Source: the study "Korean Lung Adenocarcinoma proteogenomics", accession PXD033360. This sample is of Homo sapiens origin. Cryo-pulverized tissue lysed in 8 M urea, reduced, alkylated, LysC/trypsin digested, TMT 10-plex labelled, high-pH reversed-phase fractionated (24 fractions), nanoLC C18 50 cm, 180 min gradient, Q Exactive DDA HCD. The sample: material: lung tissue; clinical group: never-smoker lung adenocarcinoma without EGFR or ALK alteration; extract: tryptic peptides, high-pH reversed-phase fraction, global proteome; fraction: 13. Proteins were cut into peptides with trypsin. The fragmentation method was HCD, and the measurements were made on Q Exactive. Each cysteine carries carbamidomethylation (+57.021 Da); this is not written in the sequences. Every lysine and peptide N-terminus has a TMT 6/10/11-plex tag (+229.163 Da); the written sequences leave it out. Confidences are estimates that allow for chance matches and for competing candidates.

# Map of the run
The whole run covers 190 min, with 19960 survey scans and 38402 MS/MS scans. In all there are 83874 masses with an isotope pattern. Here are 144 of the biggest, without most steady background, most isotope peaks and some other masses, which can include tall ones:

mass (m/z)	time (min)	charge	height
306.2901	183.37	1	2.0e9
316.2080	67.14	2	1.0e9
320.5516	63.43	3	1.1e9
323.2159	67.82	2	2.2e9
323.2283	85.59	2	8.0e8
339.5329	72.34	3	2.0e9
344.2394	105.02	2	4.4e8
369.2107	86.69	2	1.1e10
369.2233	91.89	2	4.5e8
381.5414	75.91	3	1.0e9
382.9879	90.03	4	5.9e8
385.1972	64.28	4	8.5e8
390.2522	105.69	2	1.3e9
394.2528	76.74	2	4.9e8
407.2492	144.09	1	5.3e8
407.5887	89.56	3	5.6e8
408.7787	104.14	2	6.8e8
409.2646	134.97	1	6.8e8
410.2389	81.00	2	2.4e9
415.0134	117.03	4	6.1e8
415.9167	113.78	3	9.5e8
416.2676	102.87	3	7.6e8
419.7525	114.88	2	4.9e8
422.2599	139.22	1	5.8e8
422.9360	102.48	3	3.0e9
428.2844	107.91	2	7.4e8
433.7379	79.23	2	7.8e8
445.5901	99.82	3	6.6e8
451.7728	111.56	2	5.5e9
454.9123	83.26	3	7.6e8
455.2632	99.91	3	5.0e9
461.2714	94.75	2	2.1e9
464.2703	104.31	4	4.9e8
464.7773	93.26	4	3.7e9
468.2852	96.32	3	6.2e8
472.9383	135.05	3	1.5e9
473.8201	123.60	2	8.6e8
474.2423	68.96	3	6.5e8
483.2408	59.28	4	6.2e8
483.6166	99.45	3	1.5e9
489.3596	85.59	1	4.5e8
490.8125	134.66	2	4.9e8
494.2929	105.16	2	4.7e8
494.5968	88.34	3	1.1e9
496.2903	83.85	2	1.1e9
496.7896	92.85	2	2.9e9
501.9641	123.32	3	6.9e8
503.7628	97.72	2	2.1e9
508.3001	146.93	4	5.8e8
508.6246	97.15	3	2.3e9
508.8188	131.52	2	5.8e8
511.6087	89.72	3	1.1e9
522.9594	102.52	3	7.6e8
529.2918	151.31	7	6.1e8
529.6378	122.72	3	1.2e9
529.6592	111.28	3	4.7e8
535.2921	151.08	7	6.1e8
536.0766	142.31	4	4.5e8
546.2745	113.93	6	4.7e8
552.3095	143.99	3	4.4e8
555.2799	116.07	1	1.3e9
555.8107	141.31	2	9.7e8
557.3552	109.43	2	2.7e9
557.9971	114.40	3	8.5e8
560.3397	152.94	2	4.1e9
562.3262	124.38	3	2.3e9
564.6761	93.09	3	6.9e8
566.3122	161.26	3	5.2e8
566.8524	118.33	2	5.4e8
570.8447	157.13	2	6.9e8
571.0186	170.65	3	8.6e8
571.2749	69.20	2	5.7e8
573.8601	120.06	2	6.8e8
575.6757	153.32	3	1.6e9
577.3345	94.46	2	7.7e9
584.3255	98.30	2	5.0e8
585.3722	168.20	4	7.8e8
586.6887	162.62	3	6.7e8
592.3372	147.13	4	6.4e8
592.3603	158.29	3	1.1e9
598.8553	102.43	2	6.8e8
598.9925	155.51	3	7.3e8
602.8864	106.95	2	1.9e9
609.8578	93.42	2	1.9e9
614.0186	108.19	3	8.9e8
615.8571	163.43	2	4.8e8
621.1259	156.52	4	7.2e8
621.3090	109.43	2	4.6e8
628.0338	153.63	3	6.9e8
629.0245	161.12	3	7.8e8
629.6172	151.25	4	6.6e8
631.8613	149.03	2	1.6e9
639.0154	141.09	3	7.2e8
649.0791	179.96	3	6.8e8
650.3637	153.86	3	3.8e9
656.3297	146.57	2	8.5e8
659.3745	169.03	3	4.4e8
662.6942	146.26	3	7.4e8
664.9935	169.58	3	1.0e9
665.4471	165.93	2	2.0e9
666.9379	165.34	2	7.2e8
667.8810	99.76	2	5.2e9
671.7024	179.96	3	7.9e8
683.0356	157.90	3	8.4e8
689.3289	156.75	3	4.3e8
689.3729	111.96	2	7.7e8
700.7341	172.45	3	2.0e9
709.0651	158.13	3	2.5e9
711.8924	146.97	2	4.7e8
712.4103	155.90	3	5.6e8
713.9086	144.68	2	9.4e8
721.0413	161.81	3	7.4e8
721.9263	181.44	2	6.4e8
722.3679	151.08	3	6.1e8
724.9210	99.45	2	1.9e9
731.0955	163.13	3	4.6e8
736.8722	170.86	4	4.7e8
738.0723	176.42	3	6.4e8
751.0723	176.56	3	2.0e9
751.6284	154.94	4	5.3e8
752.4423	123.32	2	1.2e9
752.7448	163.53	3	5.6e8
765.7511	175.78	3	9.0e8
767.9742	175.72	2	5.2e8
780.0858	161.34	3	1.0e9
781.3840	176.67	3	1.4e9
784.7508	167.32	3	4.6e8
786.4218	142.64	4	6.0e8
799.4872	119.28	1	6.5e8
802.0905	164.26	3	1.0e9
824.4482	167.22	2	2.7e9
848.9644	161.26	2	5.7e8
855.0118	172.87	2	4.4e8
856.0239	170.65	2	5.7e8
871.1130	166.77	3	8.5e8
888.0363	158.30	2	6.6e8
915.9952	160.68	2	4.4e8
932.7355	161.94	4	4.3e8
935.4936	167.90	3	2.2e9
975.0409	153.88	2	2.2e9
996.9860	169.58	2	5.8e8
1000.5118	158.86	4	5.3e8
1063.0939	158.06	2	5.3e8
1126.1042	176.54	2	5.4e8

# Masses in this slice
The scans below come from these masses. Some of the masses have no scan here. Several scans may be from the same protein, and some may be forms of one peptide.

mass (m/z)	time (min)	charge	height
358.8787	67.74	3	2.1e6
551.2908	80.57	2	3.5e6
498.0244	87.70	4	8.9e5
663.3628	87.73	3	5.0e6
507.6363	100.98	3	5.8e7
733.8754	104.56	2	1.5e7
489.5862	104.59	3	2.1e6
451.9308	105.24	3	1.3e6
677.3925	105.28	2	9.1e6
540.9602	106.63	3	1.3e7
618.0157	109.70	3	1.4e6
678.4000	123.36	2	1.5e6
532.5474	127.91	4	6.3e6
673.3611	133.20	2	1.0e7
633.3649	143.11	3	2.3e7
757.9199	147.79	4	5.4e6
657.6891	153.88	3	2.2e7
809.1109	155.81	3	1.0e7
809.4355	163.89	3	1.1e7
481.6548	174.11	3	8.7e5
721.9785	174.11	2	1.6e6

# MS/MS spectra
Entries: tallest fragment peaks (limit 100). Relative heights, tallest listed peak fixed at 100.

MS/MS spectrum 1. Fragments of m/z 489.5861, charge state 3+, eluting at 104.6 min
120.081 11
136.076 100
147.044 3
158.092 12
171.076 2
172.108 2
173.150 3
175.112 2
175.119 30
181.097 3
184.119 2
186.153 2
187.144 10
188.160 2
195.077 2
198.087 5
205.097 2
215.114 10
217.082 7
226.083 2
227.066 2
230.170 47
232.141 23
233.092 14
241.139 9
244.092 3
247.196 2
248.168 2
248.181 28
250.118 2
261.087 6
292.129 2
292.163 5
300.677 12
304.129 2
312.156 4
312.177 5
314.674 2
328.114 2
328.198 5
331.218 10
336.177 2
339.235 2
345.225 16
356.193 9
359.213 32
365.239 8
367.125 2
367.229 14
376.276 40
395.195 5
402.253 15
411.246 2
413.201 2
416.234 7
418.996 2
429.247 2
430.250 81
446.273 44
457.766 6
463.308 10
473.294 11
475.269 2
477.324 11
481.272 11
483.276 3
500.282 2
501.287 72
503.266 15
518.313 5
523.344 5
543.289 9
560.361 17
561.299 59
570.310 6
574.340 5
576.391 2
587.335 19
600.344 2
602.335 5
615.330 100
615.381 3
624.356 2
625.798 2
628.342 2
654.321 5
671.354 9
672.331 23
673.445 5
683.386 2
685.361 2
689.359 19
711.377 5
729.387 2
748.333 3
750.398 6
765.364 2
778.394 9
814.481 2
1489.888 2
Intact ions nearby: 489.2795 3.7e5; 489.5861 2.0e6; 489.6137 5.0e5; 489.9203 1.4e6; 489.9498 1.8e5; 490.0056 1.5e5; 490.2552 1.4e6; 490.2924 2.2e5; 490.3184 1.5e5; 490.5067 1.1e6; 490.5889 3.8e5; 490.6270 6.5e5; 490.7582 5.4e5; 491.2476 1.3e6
Sequences that fit:
* EAANYQDTIGR, firm
Peak labels: 136.076 -> Imm-Y; 158.092 -> y1-NH3; 175.119 -> y1; 215.114 -> y2-NH3; 217.082 -> DT internal; 230.170 -> cleaved tag; 232.141 -> y2; 244.092 -> QD internal; 292.129 -> YQ internal; 328.198 -> y3-NH3; 331.218 -> a1; 336.177 -> y6-H2O++; 345.225 -> y3; 359.213 -> b1; 402.253 -> a2; 429.247 -> y4-NH3; 430.250 -> b2; 446.273 -> y4; 473.294 -> a3; 483.276 -> b3-H2O; 501.287 -> b3; 543.289 -> y5-H2O; 561.299 -> y5; 587.335 -> a4; 615.330 -> b4; 671.354 -> y6-H2O; 672.331 -> y6-NH3; 689.359 -> y6; 750.398 -> a5; 778.394 -> b5

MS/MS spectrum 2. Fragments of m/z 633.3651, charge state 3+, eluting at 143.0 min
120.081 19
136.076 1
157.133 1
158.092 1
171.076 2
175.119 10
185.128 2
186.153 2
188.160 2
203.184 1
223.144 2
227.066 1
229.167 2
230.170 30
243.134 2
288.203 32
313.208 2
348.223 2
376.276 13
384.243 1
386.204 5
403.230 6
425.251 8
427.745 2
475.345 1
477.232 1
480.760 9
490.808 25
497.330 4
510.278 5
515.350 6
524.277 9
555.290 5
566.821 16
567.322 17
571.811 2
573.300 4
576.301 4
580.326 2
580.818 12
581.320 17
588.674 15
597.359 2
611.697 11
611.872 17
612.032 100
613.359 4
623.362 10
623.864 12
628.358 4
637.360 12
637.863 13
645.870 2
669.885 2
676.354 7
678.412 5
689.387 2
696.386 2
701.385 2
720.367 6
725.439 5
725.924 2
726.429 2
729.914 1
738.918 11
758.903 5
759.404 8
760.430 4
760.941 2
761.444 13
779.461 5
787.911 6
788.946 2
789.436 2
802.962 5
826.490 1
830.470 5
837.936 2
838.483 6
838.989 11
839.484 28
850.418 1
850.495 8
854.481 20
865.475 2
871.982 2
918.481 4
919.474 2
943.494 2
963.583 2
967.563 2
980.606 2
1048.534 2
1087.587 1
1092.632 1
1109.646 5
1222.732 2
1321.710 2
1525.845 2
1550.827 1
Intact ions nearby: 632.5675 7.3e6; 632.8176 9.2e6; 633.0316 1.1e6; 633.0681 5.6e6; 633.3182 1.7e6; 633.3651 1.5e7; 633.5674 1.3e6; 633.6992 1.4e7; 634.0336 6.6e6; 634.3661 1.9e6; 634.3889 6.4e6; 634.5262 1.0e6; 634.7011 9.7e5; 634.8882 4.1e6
Sequences that fit:
* M(+15.99)ALDIEIATYRK, firm
Peak labels: 136.076 -> Imm-Y; 230.170 -> cleaved tag; 348.223 -> y3++; 376.276 -> y1; 384.243 -> b2-CH4SO; 490.808 -> y6++; 497.330 -> b3-CH4SO; 515.350 -> y2-NH3; 611.872 -> y8++; 612.032 -> precursor-CH4SO+++; 676.354 -> b4; 678.412 -> y3-NH3; 725.439 -> b5-CH4SO; 725.924 -> y10++; 726.429 -> y10++ iso1; 761.444 -> y11++; 779.461 -> y4-NH3; 789.436 -> b5; 850.495 -> y5-NH3; 854.481 -> b6-CH4SO; 918.481 -> b6; 963.583 -> y6-NH3; 967.563 -> b7-CH4SO; 980.606 -> y6; 1092.632 -> y7-NH3; 1109.646 -> y7; 1222.732 -> y8

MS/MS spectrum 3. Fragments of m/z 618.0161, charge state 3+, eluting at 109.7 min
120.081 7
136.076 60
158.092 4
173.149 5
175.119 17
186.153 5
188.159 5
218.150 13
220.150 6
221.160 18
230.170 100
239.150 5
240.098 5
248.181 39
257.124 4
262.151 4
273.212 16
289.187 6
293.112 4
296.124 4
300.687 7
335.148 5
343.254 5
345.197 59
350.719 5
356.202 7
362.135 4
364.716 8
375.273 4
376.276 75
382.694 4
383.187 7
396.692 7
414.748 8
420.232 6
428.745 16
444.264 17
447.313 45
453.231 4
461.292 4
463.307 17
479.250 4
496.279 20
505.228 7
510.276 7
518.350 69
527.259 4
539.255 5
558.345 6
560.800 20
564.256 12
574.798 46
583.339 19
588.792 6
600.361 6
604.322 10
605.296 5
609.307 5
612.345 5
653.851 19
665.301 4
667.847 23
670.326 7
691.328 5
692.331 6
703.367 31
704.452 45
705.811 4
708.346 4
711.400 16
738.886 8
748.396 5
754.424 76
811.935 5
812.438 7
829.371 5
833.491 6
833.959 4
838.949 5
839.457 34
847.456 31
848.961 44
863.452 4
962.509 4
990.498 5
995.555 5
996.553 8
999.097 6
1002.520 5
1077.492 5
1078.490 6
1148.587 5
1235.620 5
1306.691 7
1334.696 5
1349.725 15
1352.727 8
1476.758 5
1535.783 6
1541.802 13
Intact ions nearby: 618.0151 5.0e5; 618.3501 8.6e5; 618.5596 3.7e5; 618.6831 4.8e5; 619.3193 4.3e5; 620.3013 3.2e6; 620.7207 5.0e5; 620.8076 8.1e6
Sequences that fit:
* DVRQQYESVAAK, firm
Peak labels: 136.076 -> Imm-Y; 230.170 -> cleaved tag; 257.124 -> QQ internal; 293.112 -> YE internal; 300.687 -> b3++; 345.197 -> b1; 356.202 -> b4-NH3++; 364.716 -> b4++; 376.276 -> y1; 420.232 -> b5-NH3++; 428.745 -> b5++; 444.264 -> b2; 447.313 -> y2; 510.276 -> b6++; 518.350 -> y3; 574.798 -> b7++; 583.339 -> b3-NH3; 600.361 -> b3; 609.307 -> b8-H2O++; 612.345 -> precursor-NH3+++; 667.847 -> b9++; 703.367 -> b10++; 704.452 -> y5; 711.400 -> b4-NH3; 738.886 -> b11++; 754.424 -> y11++; 833.491 -> y6; 839.457 -> b5-NH3; 996.553 -> y7; 1002.520 -> b6-NH3; 1148.587 -> b7; 1235.620 -> b8; 1306.691 -> a9; 1334.696 -> b9; 1476.758 -> b11

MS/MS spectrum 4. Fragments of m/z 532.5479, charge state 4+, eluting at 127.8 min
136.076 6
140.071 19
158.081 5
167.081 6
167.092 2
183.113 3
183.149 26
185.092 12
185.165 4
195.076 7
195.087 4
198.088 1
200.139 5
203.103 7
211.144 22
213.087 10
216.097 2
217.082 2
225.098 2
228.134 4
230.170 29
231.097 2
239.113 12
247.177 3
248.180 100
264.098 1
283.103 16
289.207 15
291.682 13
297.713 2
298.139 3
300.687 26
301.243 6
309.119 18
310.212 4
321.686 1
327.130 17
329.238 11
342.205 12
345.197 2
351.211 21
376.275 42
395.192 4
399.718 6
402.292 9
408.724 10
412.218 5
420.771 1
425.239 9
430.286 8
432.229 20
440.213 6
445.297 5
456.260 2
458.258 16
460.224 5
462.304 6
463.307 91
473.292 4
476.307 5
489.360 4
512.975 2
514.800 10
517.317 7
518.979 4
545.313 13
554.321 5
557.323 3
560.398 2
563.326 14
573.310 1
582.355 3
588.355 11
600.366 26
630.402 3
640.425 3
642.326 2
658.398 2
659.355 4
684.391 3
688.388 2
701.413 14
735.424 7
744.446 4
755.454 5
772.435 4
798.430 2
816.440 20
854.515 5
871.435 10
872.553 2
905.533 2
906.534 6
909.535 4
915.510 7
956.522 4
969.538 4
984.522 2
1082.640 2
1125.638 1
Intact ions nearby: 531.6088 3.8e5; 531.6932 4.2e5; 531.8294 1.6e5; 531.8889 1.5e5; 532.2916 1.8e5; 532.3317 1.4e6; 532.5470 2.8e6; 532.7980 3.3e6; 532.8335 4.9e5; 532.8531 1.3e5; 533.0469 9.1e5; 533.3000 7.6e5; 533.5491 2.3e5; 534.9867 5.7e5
Sequences that fit:
* ETNLDSLPLVDTHSK, firm
Peak labels: 230.170 -> cleaved tag; 291.682 -> y3-H2O++; 300.687 -> y3++; 310.212 -> PLV internal; 342.205 -> y4-H2O++; 351.211 -> y4++; 376.275 -> y1; 399.718 -> y5-H2O++; 408.724 -> y5++; 425.239 -> PLVD internal; 445.297 -> y2-H2O; 458.258 -> y6++; 463.307 -> y2; 514.800 -> y7++; 554.321 -> y8-H2O++; 563.326 -> y8++; 582.355 -> y3-H2O; 600.366 -> y3; 684.391 -> y4-NH3; 701.413 -> y4; 798.430 -> y5-H2O; 816.440 -> y5; 871.435 -> b6-H2O; 915.510 -> y6; 984.522 -> b7-H2O; 1125.638 -> y8

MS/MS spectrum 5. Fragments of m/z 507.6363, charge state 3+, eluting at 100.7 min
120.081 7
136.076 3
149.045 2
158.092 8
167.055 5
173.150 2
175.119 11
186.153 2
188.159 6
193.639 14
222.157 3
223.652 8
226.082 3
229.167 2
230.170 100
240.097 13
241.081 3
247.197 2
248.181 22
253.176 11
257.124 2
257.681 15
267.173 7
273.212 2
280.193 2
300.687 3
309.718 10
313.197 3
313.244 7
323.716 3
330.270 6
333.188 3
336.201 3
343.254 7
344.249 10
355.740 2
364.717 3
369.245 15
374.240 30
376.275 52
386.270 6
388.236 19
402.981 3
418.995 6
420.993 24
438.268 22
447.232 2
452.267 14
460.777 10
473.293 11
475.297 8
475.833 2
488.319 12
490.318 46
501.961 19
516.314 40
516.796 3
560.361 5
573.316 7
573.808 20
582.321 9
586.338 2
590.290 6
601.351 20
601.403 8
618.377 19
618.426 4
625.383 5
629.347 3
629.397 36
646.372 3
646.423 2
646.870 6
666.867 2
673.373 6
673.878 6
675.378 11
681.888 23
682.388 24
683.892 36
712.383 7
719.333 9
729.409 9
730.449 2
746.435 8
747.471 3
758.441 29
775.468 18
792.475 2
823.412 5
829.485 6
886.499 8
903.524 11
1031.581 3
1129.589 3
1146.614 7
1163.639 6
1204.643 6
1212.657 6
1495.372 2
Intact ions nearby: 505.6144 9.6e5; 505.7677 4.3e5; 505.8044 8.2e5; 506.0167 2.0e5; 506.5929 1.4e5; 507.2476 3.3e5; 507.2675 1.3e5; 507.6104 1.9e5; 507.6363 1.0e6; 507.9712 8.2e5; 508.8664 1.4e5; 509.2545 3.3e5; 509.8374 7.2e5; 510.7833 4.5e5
Sequences that fit:
* RFLEQQNK, firm
Peak labels: 120.081 -> Imm-F; 193.639 -> b1++; 230.170 -> cleaved tag; 267.173 -> b2++; 323.716 -> b3++; 376.275 -> y1; 386.270 -> b1; 388.236 -> b4++; 452.267 -> b5++; 473.293 -> y2-NH3; 490.318 -> y2; 501.961 -> precursor-NH3+++; 516.314 -> b2-NH3; 573.316 -> b7++; 601.351 -> y3-NH3; 618.377 -> y3; 618.426 -> a3; 629.397 -> b3-NH3; 646.423 -> b3; 729.409 -> y4-NH3; 746.435 -> y4; 747.471 -> a4; 758.441 -> b4-NH3; 775.468 -> b4; 886.499 -> b5-NH3; 903.524 -> b5; 1031.581 -> b6

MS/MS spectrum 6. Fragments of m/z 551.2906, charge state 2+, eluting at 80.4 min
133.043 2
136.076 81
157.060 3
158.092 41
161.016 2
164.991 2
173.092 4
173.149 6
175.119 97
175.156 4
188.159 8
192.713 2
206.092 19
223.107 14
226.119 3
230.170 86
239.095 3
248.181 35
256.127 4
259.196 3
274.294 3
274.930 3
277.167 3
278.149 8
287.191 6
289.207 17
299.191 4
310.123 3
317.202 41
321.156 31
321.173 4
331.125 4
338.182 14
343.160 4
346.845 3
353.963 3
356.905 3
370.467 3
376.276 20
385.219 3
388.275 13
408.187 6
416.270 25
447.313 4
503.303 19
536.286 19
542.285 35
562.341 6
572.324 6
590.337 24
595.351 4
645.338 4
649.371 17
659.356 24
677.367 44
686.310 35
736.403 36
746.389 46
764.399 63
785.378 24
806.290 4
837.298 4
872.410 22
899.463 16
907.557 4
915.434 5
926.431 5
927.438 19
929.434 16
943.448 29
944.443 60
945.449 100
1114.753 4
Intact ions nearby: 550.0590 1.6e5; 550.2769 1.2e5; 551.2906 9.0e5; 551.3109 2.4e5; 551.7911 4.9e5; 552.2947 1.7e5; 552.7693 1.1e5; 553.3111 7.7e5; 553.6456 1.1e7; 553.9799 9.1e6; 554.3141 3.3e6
Sequences that fit:
* SVSSSSYR, firm
Peak labels: 136.076 -> Imm-Y; 158.092 -> y1-NH3; 175.119 -> y1; 230.170 -> cleaved tag; 289.207 -> a1; 317.202 -> b1; 321.156 -> y2-NH3; 338.182 -> y2; 388.275 -> a2; 408.187 -> y3-NH3; 416.270 -> b2; 503.303 -> b3; 542.285 -> precursor-H2O++; 562.341 -> a4; 572.324 -> b4-H2O; 590.337 -> b4; 649.371 -> a5; 659.356 -> b5-H2O; 677.367 -> b5; 686.310 -> y6; 736.403 -> a6; 746.389 -> b6-H2O; 764.399 -> b6; 785.378 -> y7

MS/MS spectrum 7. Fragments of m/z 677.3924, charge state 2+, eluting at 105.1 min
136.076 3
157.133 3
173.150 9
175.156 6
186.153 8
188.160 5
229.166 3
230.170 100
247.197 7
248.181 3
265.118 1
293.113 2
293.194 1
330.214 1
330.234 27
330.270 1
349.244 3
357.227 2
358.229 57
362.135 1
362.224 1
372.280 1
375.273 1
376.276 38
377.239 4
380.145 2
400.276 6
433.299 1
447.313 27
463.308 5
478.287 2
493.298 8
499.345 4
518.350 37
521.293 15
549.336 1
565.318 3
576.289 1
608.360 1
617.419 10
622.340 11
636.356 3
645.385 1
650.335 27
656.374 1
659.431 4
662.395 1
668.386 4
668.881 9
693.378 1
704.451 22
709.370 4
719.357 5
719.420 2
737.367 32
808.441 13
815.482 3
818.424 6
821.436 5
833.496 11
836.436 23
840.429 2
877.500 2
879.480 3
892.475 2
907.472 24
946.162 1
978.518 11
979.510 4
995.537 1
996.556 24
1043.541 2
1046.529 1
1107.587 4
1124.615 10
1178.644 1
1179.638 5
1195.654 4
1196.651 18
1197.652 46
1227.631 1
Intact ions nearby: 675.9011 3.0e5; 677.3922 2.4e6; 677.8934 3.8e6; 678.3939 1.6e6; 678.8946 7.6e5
Compared with scan 3, this peptide measures about 498.26 Da lighter. Shared peaks include that scan's y1, y2, y3, y5, y6 and y7. Shifted by that mass: that scan's b7 to 650.335 (b3 here), b8 to 737.367 (b4 here), b9 to 836.436 (b5 here), b11 to 978.518 (b7 here).
Sequences that fit:
* QYESVAAK, firm
Peak labels: 136.076 -> Imm-Y; 230.170 -> cleaved tag; 265.118 -> YE-CO internal; 293.113 -> YE internal; 330.234 -> a1; 358.229 -> b1; 362.135 -> YES-H2O internal; 376.276 -> y1; 380.145 -> YES internal; 447.313 -> y2; 493.298 -> a2; 518.350 -> y3; 521.293 -> b2; 617.419 -> y4; 622.340 -> a3; 650.335 -> b3; 668.386 -> precursor-H2O++; 668.881 -> precursor-NH3++; 704.451 -> y5; 709.370 -> a4; 719.357 -> b4-H2O; 737.367 -> b4; 808.441 -> a5; 815.482 -> y6-H2O; 818.424 -> b5-H2O; 833.496 -> y6; 836.436 -> b5; 879.480 -> a6; 907.472 -> b6; 978.518 -> b7; 996.556 -> y7

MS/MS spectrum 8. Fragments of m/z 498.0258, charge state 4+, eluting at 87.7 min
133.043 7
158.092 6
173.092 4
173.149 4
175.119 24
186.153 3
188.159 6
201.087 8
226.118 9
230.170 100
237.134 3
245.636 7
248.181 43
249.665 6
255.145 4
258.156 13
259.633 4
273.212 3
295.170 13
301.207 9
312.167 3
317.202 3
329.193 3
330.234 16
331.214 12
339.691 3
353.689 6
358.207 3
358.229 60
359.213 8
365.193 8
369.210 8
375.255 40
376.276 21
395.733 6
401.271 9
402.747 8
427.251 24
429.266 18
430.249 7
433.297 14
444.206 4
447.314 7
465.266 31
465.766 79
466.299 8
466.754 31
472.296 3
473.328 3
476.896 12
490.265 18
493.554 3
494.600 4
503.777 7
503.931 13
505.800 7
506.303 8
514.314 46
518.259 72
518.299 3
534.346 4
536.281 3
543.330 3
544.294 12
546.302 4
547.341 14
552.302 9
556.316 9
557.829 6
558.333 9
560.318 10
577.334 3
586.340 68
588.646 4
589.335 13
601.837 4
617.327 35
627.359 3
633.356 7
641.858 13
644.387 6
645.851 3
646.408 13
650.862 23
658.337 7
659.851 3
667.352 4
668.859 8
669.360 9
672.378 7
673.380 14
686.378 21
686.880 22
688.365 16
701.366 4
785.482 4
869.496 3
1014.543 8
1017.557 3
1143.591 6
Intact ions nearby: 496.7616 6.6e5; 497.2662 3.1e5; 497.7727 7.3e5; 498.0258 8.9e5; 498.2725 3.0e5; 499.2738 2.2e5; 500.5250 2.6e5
Sequences that fit:
* QCVAEGSPQRVNGK via the M+1 peak, firm
Peak labels: 133.043 -> Imm-C(cam); 230.170 -> cleaved tag; 330.234 -> a1; 358.229 -> b1; 376.276 -> y1; 433.297 -> y2; 490.265 -> a2; 505.800 -> y7-NH3++; 506.303 -> y7-NH3++ iso1; 514.314 -> y7++; 518.259 -> b2; 544.294 -> y13+++; 547.341 -> y3; 557.829 -> y8++; 558.333 -> y8++ iso1; 577.334 -> y9-H2O++; 586.340 -> y9++; 589.335 -> a3; 617.327 -> b3; 641.858 -> y10-H2O++; 646.408 -> y4; 650.862 -> y10++; 686.378 -> y11++; 686.880 -> y11++ iso1; 688.365 -> b4; 785.482 -> y5-NH3

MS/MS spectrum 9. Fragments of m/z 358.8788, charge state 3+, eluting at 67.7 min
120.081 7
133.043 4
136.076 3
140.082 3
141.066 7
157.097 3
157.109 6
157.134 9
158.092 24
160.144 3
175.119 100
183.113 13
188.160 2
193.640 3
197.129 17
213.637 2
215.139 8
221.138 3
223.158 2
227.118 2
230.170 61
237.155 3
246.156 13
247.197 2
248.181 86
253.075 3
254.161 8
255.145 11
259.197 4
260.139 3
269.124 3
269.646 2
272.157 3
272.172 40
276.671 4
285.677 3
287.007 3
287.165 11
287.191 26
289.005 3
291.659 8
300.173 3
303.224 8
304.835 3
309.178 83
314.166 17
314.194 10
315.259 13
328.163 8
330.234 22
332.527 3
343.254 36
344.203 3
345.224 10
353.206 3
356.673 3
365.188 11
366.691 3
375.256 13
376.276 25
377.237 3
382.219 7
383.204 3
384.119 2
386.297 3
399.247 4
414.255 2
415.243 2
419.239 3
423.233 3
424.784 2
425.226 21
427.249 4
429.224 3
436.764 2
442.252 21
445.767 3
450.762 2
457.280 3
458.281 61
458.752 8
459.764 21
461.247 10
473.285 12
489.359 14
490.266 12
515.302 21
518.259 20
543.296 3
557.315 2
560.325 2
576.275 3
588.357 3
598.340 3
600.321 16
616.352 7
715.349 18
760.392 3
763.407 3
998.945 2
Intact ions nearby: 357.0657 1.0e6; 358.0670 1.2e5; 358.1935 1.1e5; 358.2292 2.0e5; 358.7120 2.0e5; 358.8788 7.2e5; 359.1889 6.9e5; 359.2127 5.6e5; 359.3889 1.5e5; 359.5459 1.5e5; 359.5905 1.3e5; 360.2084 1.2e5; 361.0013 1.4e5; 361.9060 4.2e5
Sequences that fit:
* LDGTQRR, fair
Peak labels: 157.109 -> y1-H2O; 158.092 -> y1-NH3; 175.119 -> y1; 230.170 -> cleaved tag; 272.157 -> y4-NH3++; 300.173 -> y5-H2O++; 309.178 -> y5++; 314.194 -> y2-NH3; 315.259 -> a1; 343.254 -> b1; 353.206 -> precursor-NH3+++; 366.691 -> y6++; 442.252 -> y3-NH3; 450.762 -> b6++; 458.281 -> b2; 515.302 -> b3; 543.296 -> y4-NH3; 560.325 -> y4; 588.357 -> a4; 598.340 -> b4-H2O; 600.321 -> y5-NH3; 616.352 -> b4; 715.349 -> y6-NH3

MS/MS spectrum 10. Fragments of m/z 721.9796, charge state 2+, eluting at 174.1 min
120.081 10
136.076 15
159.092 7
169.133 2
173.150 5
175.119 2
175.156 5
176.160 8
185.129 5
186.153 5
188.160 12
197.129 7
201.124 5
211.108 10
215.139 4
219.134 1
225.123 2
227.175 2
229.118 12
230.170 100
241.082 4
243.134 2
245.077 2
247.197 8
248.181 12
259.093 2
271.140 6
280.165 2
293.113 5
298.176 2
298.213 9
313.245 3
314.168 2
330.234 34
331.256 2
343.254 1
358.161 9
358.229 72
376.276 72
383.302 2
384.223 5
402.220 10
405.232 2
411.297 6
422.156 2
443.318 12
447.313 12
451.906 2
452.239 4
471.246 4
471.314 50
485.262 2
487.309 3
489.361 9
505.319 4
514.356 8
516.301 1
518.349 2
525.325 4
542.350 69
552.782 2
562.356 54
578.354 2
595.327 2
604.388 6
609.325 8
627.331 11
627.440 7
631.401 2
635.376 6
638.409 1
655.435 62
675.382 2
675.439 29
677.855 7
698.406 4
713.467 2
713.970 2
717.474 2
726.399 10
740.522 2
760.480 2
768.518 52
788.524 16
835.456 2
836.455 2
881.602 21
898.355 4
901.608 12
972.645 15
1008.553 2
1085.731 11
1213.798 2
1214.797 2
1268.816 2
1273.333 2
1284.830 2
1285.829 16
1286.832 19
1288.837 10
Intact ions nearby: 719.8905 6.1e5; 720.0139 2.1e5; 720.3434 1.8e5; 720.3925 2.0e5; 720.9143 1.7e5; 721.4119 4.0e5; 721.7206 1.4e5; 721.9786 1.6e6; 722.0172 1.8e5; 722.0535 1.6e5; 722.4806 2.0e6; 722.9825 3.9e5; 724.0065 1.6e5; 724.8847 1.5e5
Sequences that fit:
* QLALLLWK, firm
Peak labels: 159.092 -> Imm-W; 185.129 -> LA internal; 227.175 -> LL internal; 230.170 -> cleaved tag; 298.213 -> LAL internal; 330.234 -> a1; 358.229 -> b1; 376.276 -> y1; 411.297 -> LALL internal; 443.318 -> a2; 471.314 -> b2; 514.356 -> a3; 525.325 -> b3-NH3; 542.350 -> b3; 562.356 -> y2; 627.440 -> a4; 638.409 -> b4-NH3; 655.435 -> b4; 675.439 -> y3; 713.467 -> precursor-NH3++; 713.970 -> precursor-NH3++ iso1; 740.522 -> a5; 768.518 -> b5; 788.524 -> y4; 881.602 -> b6; 901.608 -> y5; 972.645 -> y6; 1085.731 -> y7

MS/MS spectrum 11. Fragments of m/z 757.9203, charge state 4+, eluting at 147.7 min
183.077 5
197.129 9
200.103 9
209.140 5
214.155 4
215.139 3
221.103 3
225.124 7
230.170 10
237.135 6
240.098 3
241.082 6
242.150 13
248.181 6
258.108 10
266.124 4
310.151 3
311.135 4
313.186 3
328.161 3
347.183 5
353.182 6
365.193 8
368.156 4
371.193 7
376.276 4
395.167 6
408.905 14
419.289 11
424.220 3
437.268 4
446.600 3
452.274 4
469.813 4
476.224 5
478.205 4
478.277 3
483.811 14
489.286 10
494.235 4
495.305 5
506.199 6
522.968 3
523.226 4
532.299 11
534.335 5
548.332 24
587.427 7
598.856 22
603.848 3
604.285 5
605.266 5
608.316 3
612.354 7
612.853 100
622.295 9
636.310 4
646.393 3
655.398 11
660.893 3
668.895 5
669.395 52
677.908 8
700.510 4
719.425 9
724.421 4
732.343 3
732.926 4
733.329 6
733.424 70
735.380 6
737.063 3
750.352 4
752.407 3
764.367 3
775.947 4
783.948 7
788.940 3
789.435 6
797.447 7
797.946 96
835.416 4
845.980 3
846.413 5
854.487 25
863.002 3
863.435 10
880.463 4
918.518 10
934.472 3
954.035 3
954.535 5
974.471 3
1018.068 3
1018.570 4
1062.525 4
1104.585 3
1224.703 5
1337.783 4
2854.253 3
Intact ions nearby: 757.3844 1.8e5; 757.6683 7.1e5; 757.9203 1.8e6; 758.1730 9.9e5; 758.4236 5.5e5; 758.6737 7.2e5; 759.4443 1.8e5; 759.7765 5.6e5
Sequences that fit:
* KLHEEEIQELQAQIQEQHVQI, firm
Peak labels: 200.103 -> QA internal; 209.140 -> HV-CO internal; 230.170 -> cleaved tag; 237.135 -> HV internal; 240.098 -> QE-H2O internal; 242.150 -> y2-H2O; 258.108 -> QE internal; 266.124 -> QH internal; 313.186 -> LQA internal; 328.161 -> QAQ internal; 353.182 -> EIQ-H2O internal; 365.193 -> QHV internal; 371.193 -> EIQ internal; 395.167 -> EQH internal; 408.905 -> b6+++; 419.289 -> b3++; 446.600 -> b7+++; 478.277 -> y4-H2O; 483.811 -> b4++; 489.286 -> b8+++; 494.235 -> EQHV internal; 523.226 -> QEQH internal; 532.299 -> b9+++; 548.332 -> b5++; 587.427 -> b1; 603.848 -> b6-H2O++; 612.853 -> b6++; 669.395 -> b7++; 700.510 -> b2; 724.421 -> b8-H2O++; 733.424 -> b8++; 735.380 -> y6-H2O; 788.940 -> b9-H2O++; 789.435 -> b9-NH3++; 797.946 -> b9++; 845.980 -> b10-NH3++; 854.487 -> b10++; 863.435 -> y7-H2O; 918.518 -> b11++; 954.035 -> b12++; 954.535 -> b12++ iso1; 1018.068 -> b13++; 1018.570 -> b13++ iso1; 1104.585 -> y9-H2O; 1224.703 -> b6; 1337.783 -> b7

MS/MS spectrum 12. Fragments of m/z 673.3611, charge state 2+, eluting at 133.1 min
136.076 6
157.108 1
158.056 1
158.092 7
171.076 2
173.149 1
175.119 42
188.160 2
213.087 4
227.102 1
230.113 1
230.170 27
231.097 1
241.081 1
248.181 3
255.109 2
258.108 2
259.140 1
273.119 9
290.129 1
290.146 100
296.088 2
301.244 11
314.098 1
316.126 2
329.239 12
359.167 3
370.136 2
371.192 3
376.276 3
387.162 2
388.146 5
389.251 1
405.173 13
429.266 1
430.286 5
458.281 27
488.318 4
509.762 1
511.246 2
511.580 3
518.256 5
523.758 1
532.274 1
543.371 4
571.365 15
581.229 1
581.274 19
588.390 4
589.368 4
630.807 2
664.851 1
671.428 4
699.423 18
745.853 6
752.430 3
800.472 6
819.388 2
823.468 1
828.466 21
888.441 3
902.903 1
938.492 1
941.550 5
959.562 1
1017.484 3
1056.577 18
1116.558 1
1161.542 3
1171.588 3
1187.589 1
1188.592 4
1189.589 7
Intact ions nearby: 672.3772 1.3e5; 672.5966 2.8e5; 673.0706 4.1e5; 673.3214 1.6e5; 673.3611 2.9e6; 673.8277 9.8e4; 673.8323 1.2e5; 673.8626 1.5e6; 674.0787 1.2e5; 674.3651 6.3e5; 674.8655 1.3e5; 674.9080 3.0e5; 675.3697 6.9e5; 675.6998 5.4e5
Sequences that fit:
* VELQELN(+0.98)DR, firm
Peak labels: 157.108 -> y1-H2O; 158.092 -> y1-NH3; 175.119 -> y1; 230.113 -> QE-CO internal; 230.170 -> cleaved tag; 258.108 -> QE internal; 273.119 -> y2-NH3; 290.146 -> y2; 301.244 -> a1; 329.239 -> b1; 371.192 -> ELQ internal; 387.162 -> y3-H2O; 388.146 -> y3-NH3; 405.173 -> y3; 430.286 -> a2; 458.281 -> b2; 518.256 -> y4; 543.371 -> a3; 571.365 -> b3; 664.851 -> precursor-NH3++; 671.428 -> a4; 699.423 -> b4; 800.472 -> a5; 828.466 -> b5; 888.441 -> y7; 941.550 -> b6; 1017.484 -> y8; 1056.577 -> b7

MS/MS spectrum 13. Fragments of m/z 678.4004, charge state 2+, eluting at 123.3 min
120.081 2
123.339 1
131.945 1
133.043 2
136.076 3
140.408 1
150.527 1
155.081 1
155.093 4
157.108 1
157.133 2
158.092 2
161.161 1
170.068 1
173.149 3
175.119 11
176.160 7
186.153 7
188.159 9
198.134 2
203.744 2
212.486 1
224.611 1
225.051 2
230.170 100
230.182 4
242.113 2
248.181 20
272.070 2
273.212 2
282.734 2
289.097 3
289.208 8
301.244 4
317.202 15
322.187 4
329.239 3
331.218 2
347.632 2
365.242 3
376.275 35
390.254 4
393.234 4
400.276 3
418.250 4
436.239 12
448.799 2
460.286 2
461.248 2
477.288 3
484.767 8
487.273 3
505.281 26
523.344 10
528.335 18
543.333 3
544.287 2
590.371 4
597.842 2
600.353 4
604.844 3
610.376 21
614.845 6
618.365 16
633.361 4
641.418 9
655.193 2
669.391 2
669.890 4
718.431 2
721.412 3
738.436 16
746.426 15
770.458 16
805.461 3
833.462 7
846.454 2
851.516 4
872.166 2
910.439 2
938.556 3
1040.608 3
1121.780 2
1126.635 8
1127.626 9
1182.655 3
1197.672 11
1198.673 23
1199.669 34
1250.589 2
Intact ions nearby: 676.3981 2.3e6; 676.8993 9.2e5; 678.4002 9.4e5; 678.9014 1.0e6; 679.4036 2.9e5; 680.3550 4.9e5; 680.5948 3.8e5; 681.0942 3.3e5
Sequences that fit:
* STSIQSFK, firm
Peak labels: 120.081 -> Imm-F; 230.170 -> cleaved tag; 289.208 -> a1; 317.202 -> b1; 376.275 -> y1; 390.254 -> a2; 418.250 -> b2; 477.288 -> a3; 487.273 -> b3-H2O; 505.281 -> b3; 523.344 -> y2; 590.371 -> a4; 600.353 -> b4-H2O; 610.376 -> y3; 618.365 -> b4; 669.391 -> precursor-H2O++; 669.890 -> precursor-NH3++; 718.431 -> a5; 721.412 -> y4-NH3; 738.436 -> y4; 746.426 -> b5; 805.461 -> a6; 833.462 -> b6; 851.516 -> y5; 938.556 -> y6

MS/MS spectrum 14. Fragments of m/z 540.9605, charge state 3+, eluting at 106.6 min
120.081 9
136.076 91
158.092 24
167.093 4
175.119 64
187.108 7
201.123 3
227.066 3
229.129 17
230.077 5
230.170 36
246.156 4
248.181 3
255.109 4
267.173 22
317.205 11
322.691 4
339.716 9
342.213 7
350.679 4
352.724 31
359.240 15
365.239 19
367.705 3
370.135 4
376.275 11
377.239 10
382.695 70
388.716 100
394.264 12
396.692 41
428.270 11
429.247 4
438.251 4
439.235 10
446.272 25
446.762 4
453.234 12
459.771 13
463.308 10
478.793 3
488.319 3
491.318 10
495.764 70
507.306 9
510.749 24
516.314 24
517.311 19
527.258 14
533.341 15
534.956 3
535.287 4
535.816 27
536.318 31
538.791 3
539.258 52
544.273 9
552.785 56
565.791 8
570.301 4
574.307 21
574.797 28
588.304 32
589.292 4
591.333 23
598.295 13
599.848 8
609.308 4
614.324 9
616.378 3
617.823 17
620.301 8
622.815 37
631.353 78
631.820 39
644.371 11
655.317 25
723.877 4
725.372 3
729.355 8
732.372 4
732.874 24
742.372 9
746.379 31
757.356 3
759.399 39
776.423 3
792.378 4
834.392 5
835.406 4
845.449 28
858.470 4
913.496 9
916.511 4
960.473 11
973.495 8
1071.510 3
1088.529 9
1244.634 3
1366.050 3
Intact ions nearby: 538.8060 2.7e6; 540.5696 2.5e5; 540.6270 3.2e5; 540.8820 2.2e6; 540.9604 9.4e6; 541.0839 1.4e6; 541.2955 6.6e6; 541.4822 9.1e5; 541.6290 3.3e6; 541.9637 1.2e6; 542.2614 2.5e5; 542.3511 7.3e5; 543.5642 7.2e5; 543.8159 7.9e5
Sequences that fit:
* FRQDVDNASLAR, firm
Peak labels: 120.081 -> Imm-F; 158.092 -> y1-NH3; 175.119 -> y1; 201.123 -> SL internal; 229.129 -> y2-NH3; 230.077 -> DN internal; 230.170 -> cleaved tag; 246.156 -> y2; 267.173 -> b2++; 322.691 -> b3-NH3++; 342.213 -> y3-NH3; 359.240 -> y3; 377.239 -> b1; 388.716 -> b4++; 429.247 -> y4-NH3; 438.251 -> b5++; 446.272 -> y4; 495.764 -> b6++; 516.314 -> b2-NH3; 517.311 -> y5; 533.341 -> b2; 534.956 -> precursor-H2O+++; 535.287 -> precursor-NH3+++; 544.273 -> b7-NH3++; 552.785 -> b7++; 588.304 -> b8++; 614.324 -> y6-NH3; 622.815 -> y11++; 631.353 -> y6; 631.820 -> b9++; 644.371 -> b3-NH3; 723.877 -> b11++; 729.355 -> y7-NH3; 746.379 -> y7; 759.399 -> b4-NH3; 776.423 -> b4; 845.449 -> y8; 858.470 -> b5-NH3; 960.473 -> y9; 973.495 -> b6-NH3; 1071.510 -> y10-NH3; 1088.529 -> y10; 1244.634 -> y11

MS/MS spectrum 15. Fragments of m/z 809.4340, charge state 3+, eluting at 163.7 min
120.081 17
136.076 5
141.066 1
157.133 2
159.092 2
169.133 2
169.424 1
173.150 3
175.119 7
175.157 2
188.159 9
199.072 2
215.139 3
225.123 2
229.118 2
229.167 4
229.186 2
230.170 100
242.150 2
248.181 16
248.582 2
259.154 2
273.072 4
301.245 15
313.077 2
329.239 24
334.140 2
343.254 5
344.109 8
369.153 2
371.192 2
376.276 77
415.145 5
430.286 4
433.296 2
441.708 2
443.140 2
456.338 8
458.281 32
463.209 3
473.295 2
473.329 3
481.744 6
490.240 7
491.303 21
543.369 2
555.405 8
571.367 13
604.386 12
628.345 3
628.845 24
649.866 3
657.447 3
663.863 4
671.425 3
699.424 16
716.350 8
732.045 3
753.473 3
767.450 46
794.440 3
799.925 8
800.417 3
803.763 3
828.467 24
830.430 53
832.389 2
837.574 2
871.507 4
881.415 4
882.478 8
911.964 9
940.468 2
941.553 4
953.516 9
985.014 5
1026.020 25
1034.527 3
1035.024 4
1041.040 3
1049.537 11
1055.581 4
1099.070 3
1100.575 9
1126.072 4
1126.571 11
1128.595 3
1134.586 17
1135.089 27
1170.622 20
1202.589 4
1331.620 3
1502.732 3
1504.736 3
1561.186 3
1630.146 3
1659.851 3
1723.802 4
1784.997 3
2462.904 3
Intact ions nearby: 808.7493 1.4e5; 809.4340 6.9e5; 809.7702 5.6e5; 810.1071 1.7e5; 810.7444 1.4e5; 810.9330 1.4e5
Relative to scan 12, this peptide measures about 1080.57 Da heavier. The peaks in common include that scan's b1, b2, b3, b4, b5 and b6.
Sequences that fit:
* VELQELNDRFAN(+0.98)YIDK, firm
Peak labels: 120.081 -> Imm-F; 136.076 -> Imm-Y; 229.118 -> ID internal; 230.170 -> cleaved tag; 242.150 -> LQ internal; 301.245 -> a1; 329.239 -> b1; 334.140 -> FAN(+0.98) internal; 371.192 -> ELQ internal; 376.276 -> y1; 430.286 -> a2; 458.281 -> b2; 473.295 -> y2-H2O; 490.240 -> DRFA internal; 491.303 -> y2; 543.369 -> a3; 571.367 -> b3; 604.386 -> y3; 628.845 -> y8++; 663.863 -> b9++; 671.425 -> a4; 699.424 -> b4; 767.450 -> y4; 799.925 -> y11++; 803.763 -> precursor-NH3+++; 828.467 -> b5; 830.430 -> b12++; 882.478 -> y5; 911.964 -> b13++; 941.553 -> b6; 953.516 -> y6; 985.014 -> y14++; 1026.020 -> b15++; 1049.537 -> y15++; 1100.575 -> y7; 1170.622 -> b8; 1659.851 -> b12

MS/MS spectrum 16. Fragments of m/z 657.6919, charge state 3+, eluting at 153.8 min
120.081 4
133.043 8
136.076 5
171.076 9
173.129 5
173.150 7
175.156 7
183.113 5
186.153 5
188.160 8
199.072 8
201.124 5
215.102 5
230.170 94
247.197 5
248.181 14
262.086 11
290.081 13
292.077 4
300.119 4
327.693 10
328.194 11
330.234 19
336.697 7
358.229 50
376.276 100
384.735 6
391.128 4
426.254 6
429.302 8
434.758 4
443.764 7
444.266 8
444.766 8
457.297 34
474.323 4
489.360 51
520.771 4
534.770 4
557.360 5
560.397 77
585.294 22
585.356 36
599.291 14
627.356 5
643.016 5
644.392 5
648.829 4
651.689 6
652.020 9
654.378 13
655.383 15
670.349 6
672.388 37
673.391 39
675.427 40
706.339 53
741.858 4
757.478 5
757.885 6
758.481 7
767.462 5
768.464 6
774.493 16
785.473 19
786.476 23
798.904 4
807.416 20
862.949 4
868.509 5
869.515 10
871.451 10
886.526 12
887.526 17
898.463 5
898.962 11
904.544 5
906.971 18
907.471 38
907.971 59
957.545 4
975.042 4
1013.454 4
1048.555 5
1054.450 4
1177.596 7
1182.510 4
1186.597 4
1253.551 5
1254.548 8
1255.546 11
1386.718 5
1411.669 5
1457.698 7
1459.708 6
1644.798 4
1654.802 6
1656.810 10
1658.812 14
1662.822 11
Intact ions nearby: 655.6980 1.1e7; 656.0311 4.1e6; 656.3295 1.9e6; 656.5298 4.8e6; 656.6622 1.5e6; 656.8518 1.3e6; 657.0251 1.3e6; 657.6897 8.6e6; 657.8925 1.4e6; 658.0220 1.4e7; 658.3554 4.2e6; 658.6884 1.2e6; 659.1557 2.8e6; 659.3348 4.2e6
Sequences that fit:
* QVQSLTCEVDALK, carrying a sodium ion in place of a proton (+21.982 Da) at an undetermined site, good
Peak labels: 133.043 -> Imm-C(cam); 173.129 -> SL-CO internal; 183.113 -> SL-H2O internal; 201.124 -> SL internal; 215.102 -> VD internal; 230.170 -> cleaved tag; 262.086 -> TC internal; 330.234 -> a1; 358.229 -> b1; 376.276 -> y1; 429.302 -> a2; 457.297 -> b2; 489.360 -> y2; 534.770 -> y7-NH3++; 557.360 -> a3; 560.397 -> y3; 585.294 -> y8-NH3++; 585.356 -> b3; 644.392 -> a4; 651.689 -> precursor-H2O+++; 652.020 -> precursor-NH3+++; 654.378 -> b4-H2O; 672.388 -> b4; 675.427 -> y4; 757.478 -> a5; 757.885 -> y11++; 767.462 -> b5-H2O; 774.493 -> y5; 785.473 -> b5; 798.904 -> y12-NH3++; 807.416 -> y12++; 868.509 -> b6-H2O; 886.526 -> b6; 1186.597 -> y8; 1386.718 -> y10; 1411.669 -> b10

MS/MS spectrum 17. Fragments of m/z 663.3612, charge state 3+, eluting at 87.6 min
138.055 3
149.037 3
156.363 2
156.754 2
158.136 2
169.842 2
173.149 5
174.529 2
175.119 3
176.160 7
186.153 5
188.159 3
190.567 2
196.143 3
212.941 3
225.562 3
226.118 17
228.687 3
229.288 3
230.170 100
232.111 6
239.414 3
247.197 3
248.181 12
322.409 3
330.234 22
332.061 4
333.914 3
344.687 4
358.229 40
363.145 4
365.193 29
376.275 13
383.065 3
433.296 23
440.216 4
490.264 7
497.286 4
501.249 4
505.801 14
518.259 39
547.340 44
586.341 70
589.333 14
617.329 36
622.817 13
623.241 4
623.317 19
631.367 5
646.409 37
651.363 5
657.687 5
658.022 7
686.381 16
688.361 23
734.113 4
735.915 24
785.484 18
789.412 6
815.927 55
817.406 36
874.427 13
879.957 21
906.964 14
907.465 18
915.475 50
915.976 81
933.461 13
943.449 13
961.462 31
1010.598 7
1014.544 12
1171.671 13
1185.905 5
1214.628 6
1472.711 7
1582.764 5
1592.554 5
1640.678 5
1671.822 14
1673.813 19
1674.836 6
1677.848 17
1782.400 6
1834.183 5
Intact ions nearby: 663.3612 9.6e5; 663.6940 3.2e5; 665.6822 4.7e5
Sequences that fit:
* QCVAEGSPQRVNGK, firm
Peak labels: 226.118 -> PQ internal; 230.170 -> cleaved tag; 330.234 -> a1; 358.229 -> b1; 376.275 -> y1; 433.296 -> y2; 490.264 -> a2; 505.801 -> y7-NH3++; 518.259 -> b2; 547.340 -> y3; 586.341 -> y9++; 589.333 -> a3; 617.329 -> b3; 646.409 -> y4; 657.687 -> precursor-NH3+++; 658.022 -> precursor-NH3+++ iso1; 686.381 -> y11++; 688.361 -> b4; 735.915 -> y12++; 785.484 -> y5-NH3; 789.412 -> a5; 815.927 -> y13++; 817.406 -> b5; 874.427 -> b6; 933.461 -> a7; 943.449 -> b7-H2O; 961.462 -> b7; 1010.598 -> y7-NH3; 1171.671 -> y9

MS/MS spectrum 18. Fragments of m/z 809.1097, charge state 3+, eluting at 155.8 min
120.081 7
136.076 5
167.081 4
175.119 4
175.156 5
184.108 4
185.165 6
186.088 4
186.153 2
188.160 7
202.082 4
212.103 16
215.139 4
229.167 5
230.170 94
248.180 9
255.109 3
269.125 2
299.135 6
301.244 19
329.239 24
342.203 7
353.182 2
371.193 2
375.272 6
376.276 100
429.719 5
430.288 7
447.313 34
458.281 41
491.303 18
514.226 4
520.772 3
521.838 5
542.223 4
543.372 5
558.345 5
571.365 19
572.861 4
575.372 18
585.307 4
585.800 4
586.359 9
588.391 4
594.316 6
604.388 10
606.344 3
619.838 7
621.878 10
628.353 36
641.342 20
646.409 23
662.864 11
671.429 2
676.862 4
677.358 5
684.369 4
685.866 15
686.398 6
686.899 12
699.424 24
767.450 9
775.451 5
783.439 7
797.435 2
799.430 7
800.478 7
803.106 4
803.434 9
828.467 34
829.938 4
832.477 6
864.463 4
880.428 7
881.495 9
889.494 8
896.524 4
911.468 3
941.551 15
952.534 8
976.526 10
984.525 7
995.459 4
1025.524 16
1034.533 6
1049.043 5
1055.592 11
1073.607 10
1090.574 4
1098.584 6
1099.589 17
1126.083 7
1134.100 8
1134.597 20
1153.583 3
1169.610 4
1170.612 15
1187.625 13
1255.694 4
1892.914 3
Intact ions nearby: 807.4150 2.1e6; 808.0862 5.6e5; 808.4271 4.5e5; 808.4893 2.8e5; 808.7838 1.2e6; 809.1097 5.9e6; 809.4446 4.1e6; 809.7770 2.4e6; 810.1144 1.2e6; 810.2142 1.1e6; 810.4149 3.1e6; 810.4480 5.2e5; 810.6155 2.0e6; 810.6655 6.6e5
Against scan 15, this peptide measures about 0.97 Da lighter. Recurring here: that scan's b4, b5, b6, b8, y1, y2, y3 and y4. Moved by the same mass, divided by the ion's charge: scan 15's b12++ to 829.938, b13++ to 911.468, b15++ to 1025.524, y5 to 881.495, y6 to 952.534.
Sequences that fit:
* VELQELNDRFANYIDK, firm
Peak labels: 120.081 -> Imm-F; 136.076 -> Imm-Y; 186.088 -> AN internal; 230.170 -> cleaved tag; 301.244 -> a1; 329.239 -> b1; 353.182 -> ELQ-H2O internal; 371.193 -> ELQ internal; 376.276 -> y1; 430.288 -> a2; 458.281 -> b2; 491.303 -> y2; 543.372 -> a3; 571.365 -> b3; 604.388 -> y3; 619.838 -> y8-NH3++; 628.353 -> y8++; 671.429 -> a4; 676.862 -> y9-H2O++; 677.358 -> y9-NH3++; 685.866 -> y9++; 699.424 -> b4; 767.450 -> y4; 799.430 -> y11++; 803.106 -> precursor-H2O+++; 803.434 -> precursor-NH3+++; 828.467 -> b5; 829.938 -> b12++; 864.463 -> y5-NH3; 881.495 -> y5; 911.468 -> b13++; 941.551 -> b6; 952.534 -> y6; 984.525 -> y14++; 1025.524 -> b15++; 1049.043 -> y15++; 1055.592 -> b7; 1099.589 -> y7; 1170.612 -> b8; 1255.694 -> y8

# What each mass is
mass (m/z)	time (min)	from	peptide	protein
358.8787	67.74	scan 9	LDGTQRR (uncertain)	NID1, if the peptide is right
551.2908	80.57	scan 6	SVSSSSYR	VIM
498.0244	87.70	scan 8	QCVAEGSPQRVNGK via the M+1 peak	NID1
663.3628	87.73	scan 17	QCVAEGSPQRVNGK	NID1
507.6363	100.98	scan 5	RFLEQQNK	VIM (or a close relative)
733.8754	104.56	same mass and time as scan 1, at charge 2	EAANYQDTIGR	VIM
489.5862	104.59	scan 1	EAANYQDTIGR	VIM
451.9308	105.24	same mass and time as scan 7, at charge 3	QYESVAAK	VIM
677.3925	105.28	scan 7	QYESVAAK	VIM
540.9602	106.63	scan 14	FRQDVDNASLAR	VIM
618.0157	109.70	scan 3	DVRQQYESVAAK	VIM
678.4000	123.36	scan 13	STSIQSFK	PLS3
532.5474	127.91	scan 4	ETNLDSLPLVDTHSK	VIM
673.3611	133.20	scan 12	VELQELN(+0.98)DR	VIM (or a close relative)
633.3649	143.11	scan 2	M(+15.99)ALDIEIATYRK	VIM (or a close relative)
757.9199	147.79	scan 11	KLHEEEIQELQAQIQEQHVQI	VIM
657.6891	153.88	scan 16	QVQSLTCEVDALK + a sodium ion in place of a proton (+21.982 Da) (site open)	VIM
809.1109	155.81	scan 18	VELQELNDRFANYIDK	VIM
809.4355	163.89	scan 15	VELQELNDRFAN(+0.98)YIDK	VIM
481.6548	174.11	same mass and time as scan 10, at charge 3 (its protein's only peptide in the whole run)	QLALLLWK	ABCA3 (rests on one peptide)
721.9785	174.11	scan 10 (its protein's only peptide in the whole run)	QLALLLWK	ABCA3 (rests on one peptide)

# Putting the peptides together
- Scans 1, 2, 3, 4, 5, 6, 7, 11, 12, 14, 15, 16 and 18: 12 peptides of Vimentin (VIM, P08670). These scans cover residues 5-12, 105-120, 122-129, 206-217, 236-256, 271-282, 322-334, 354-364, 391-402 and 425-439 of its 466 residues. 3 of the peptides could also come from a close relative.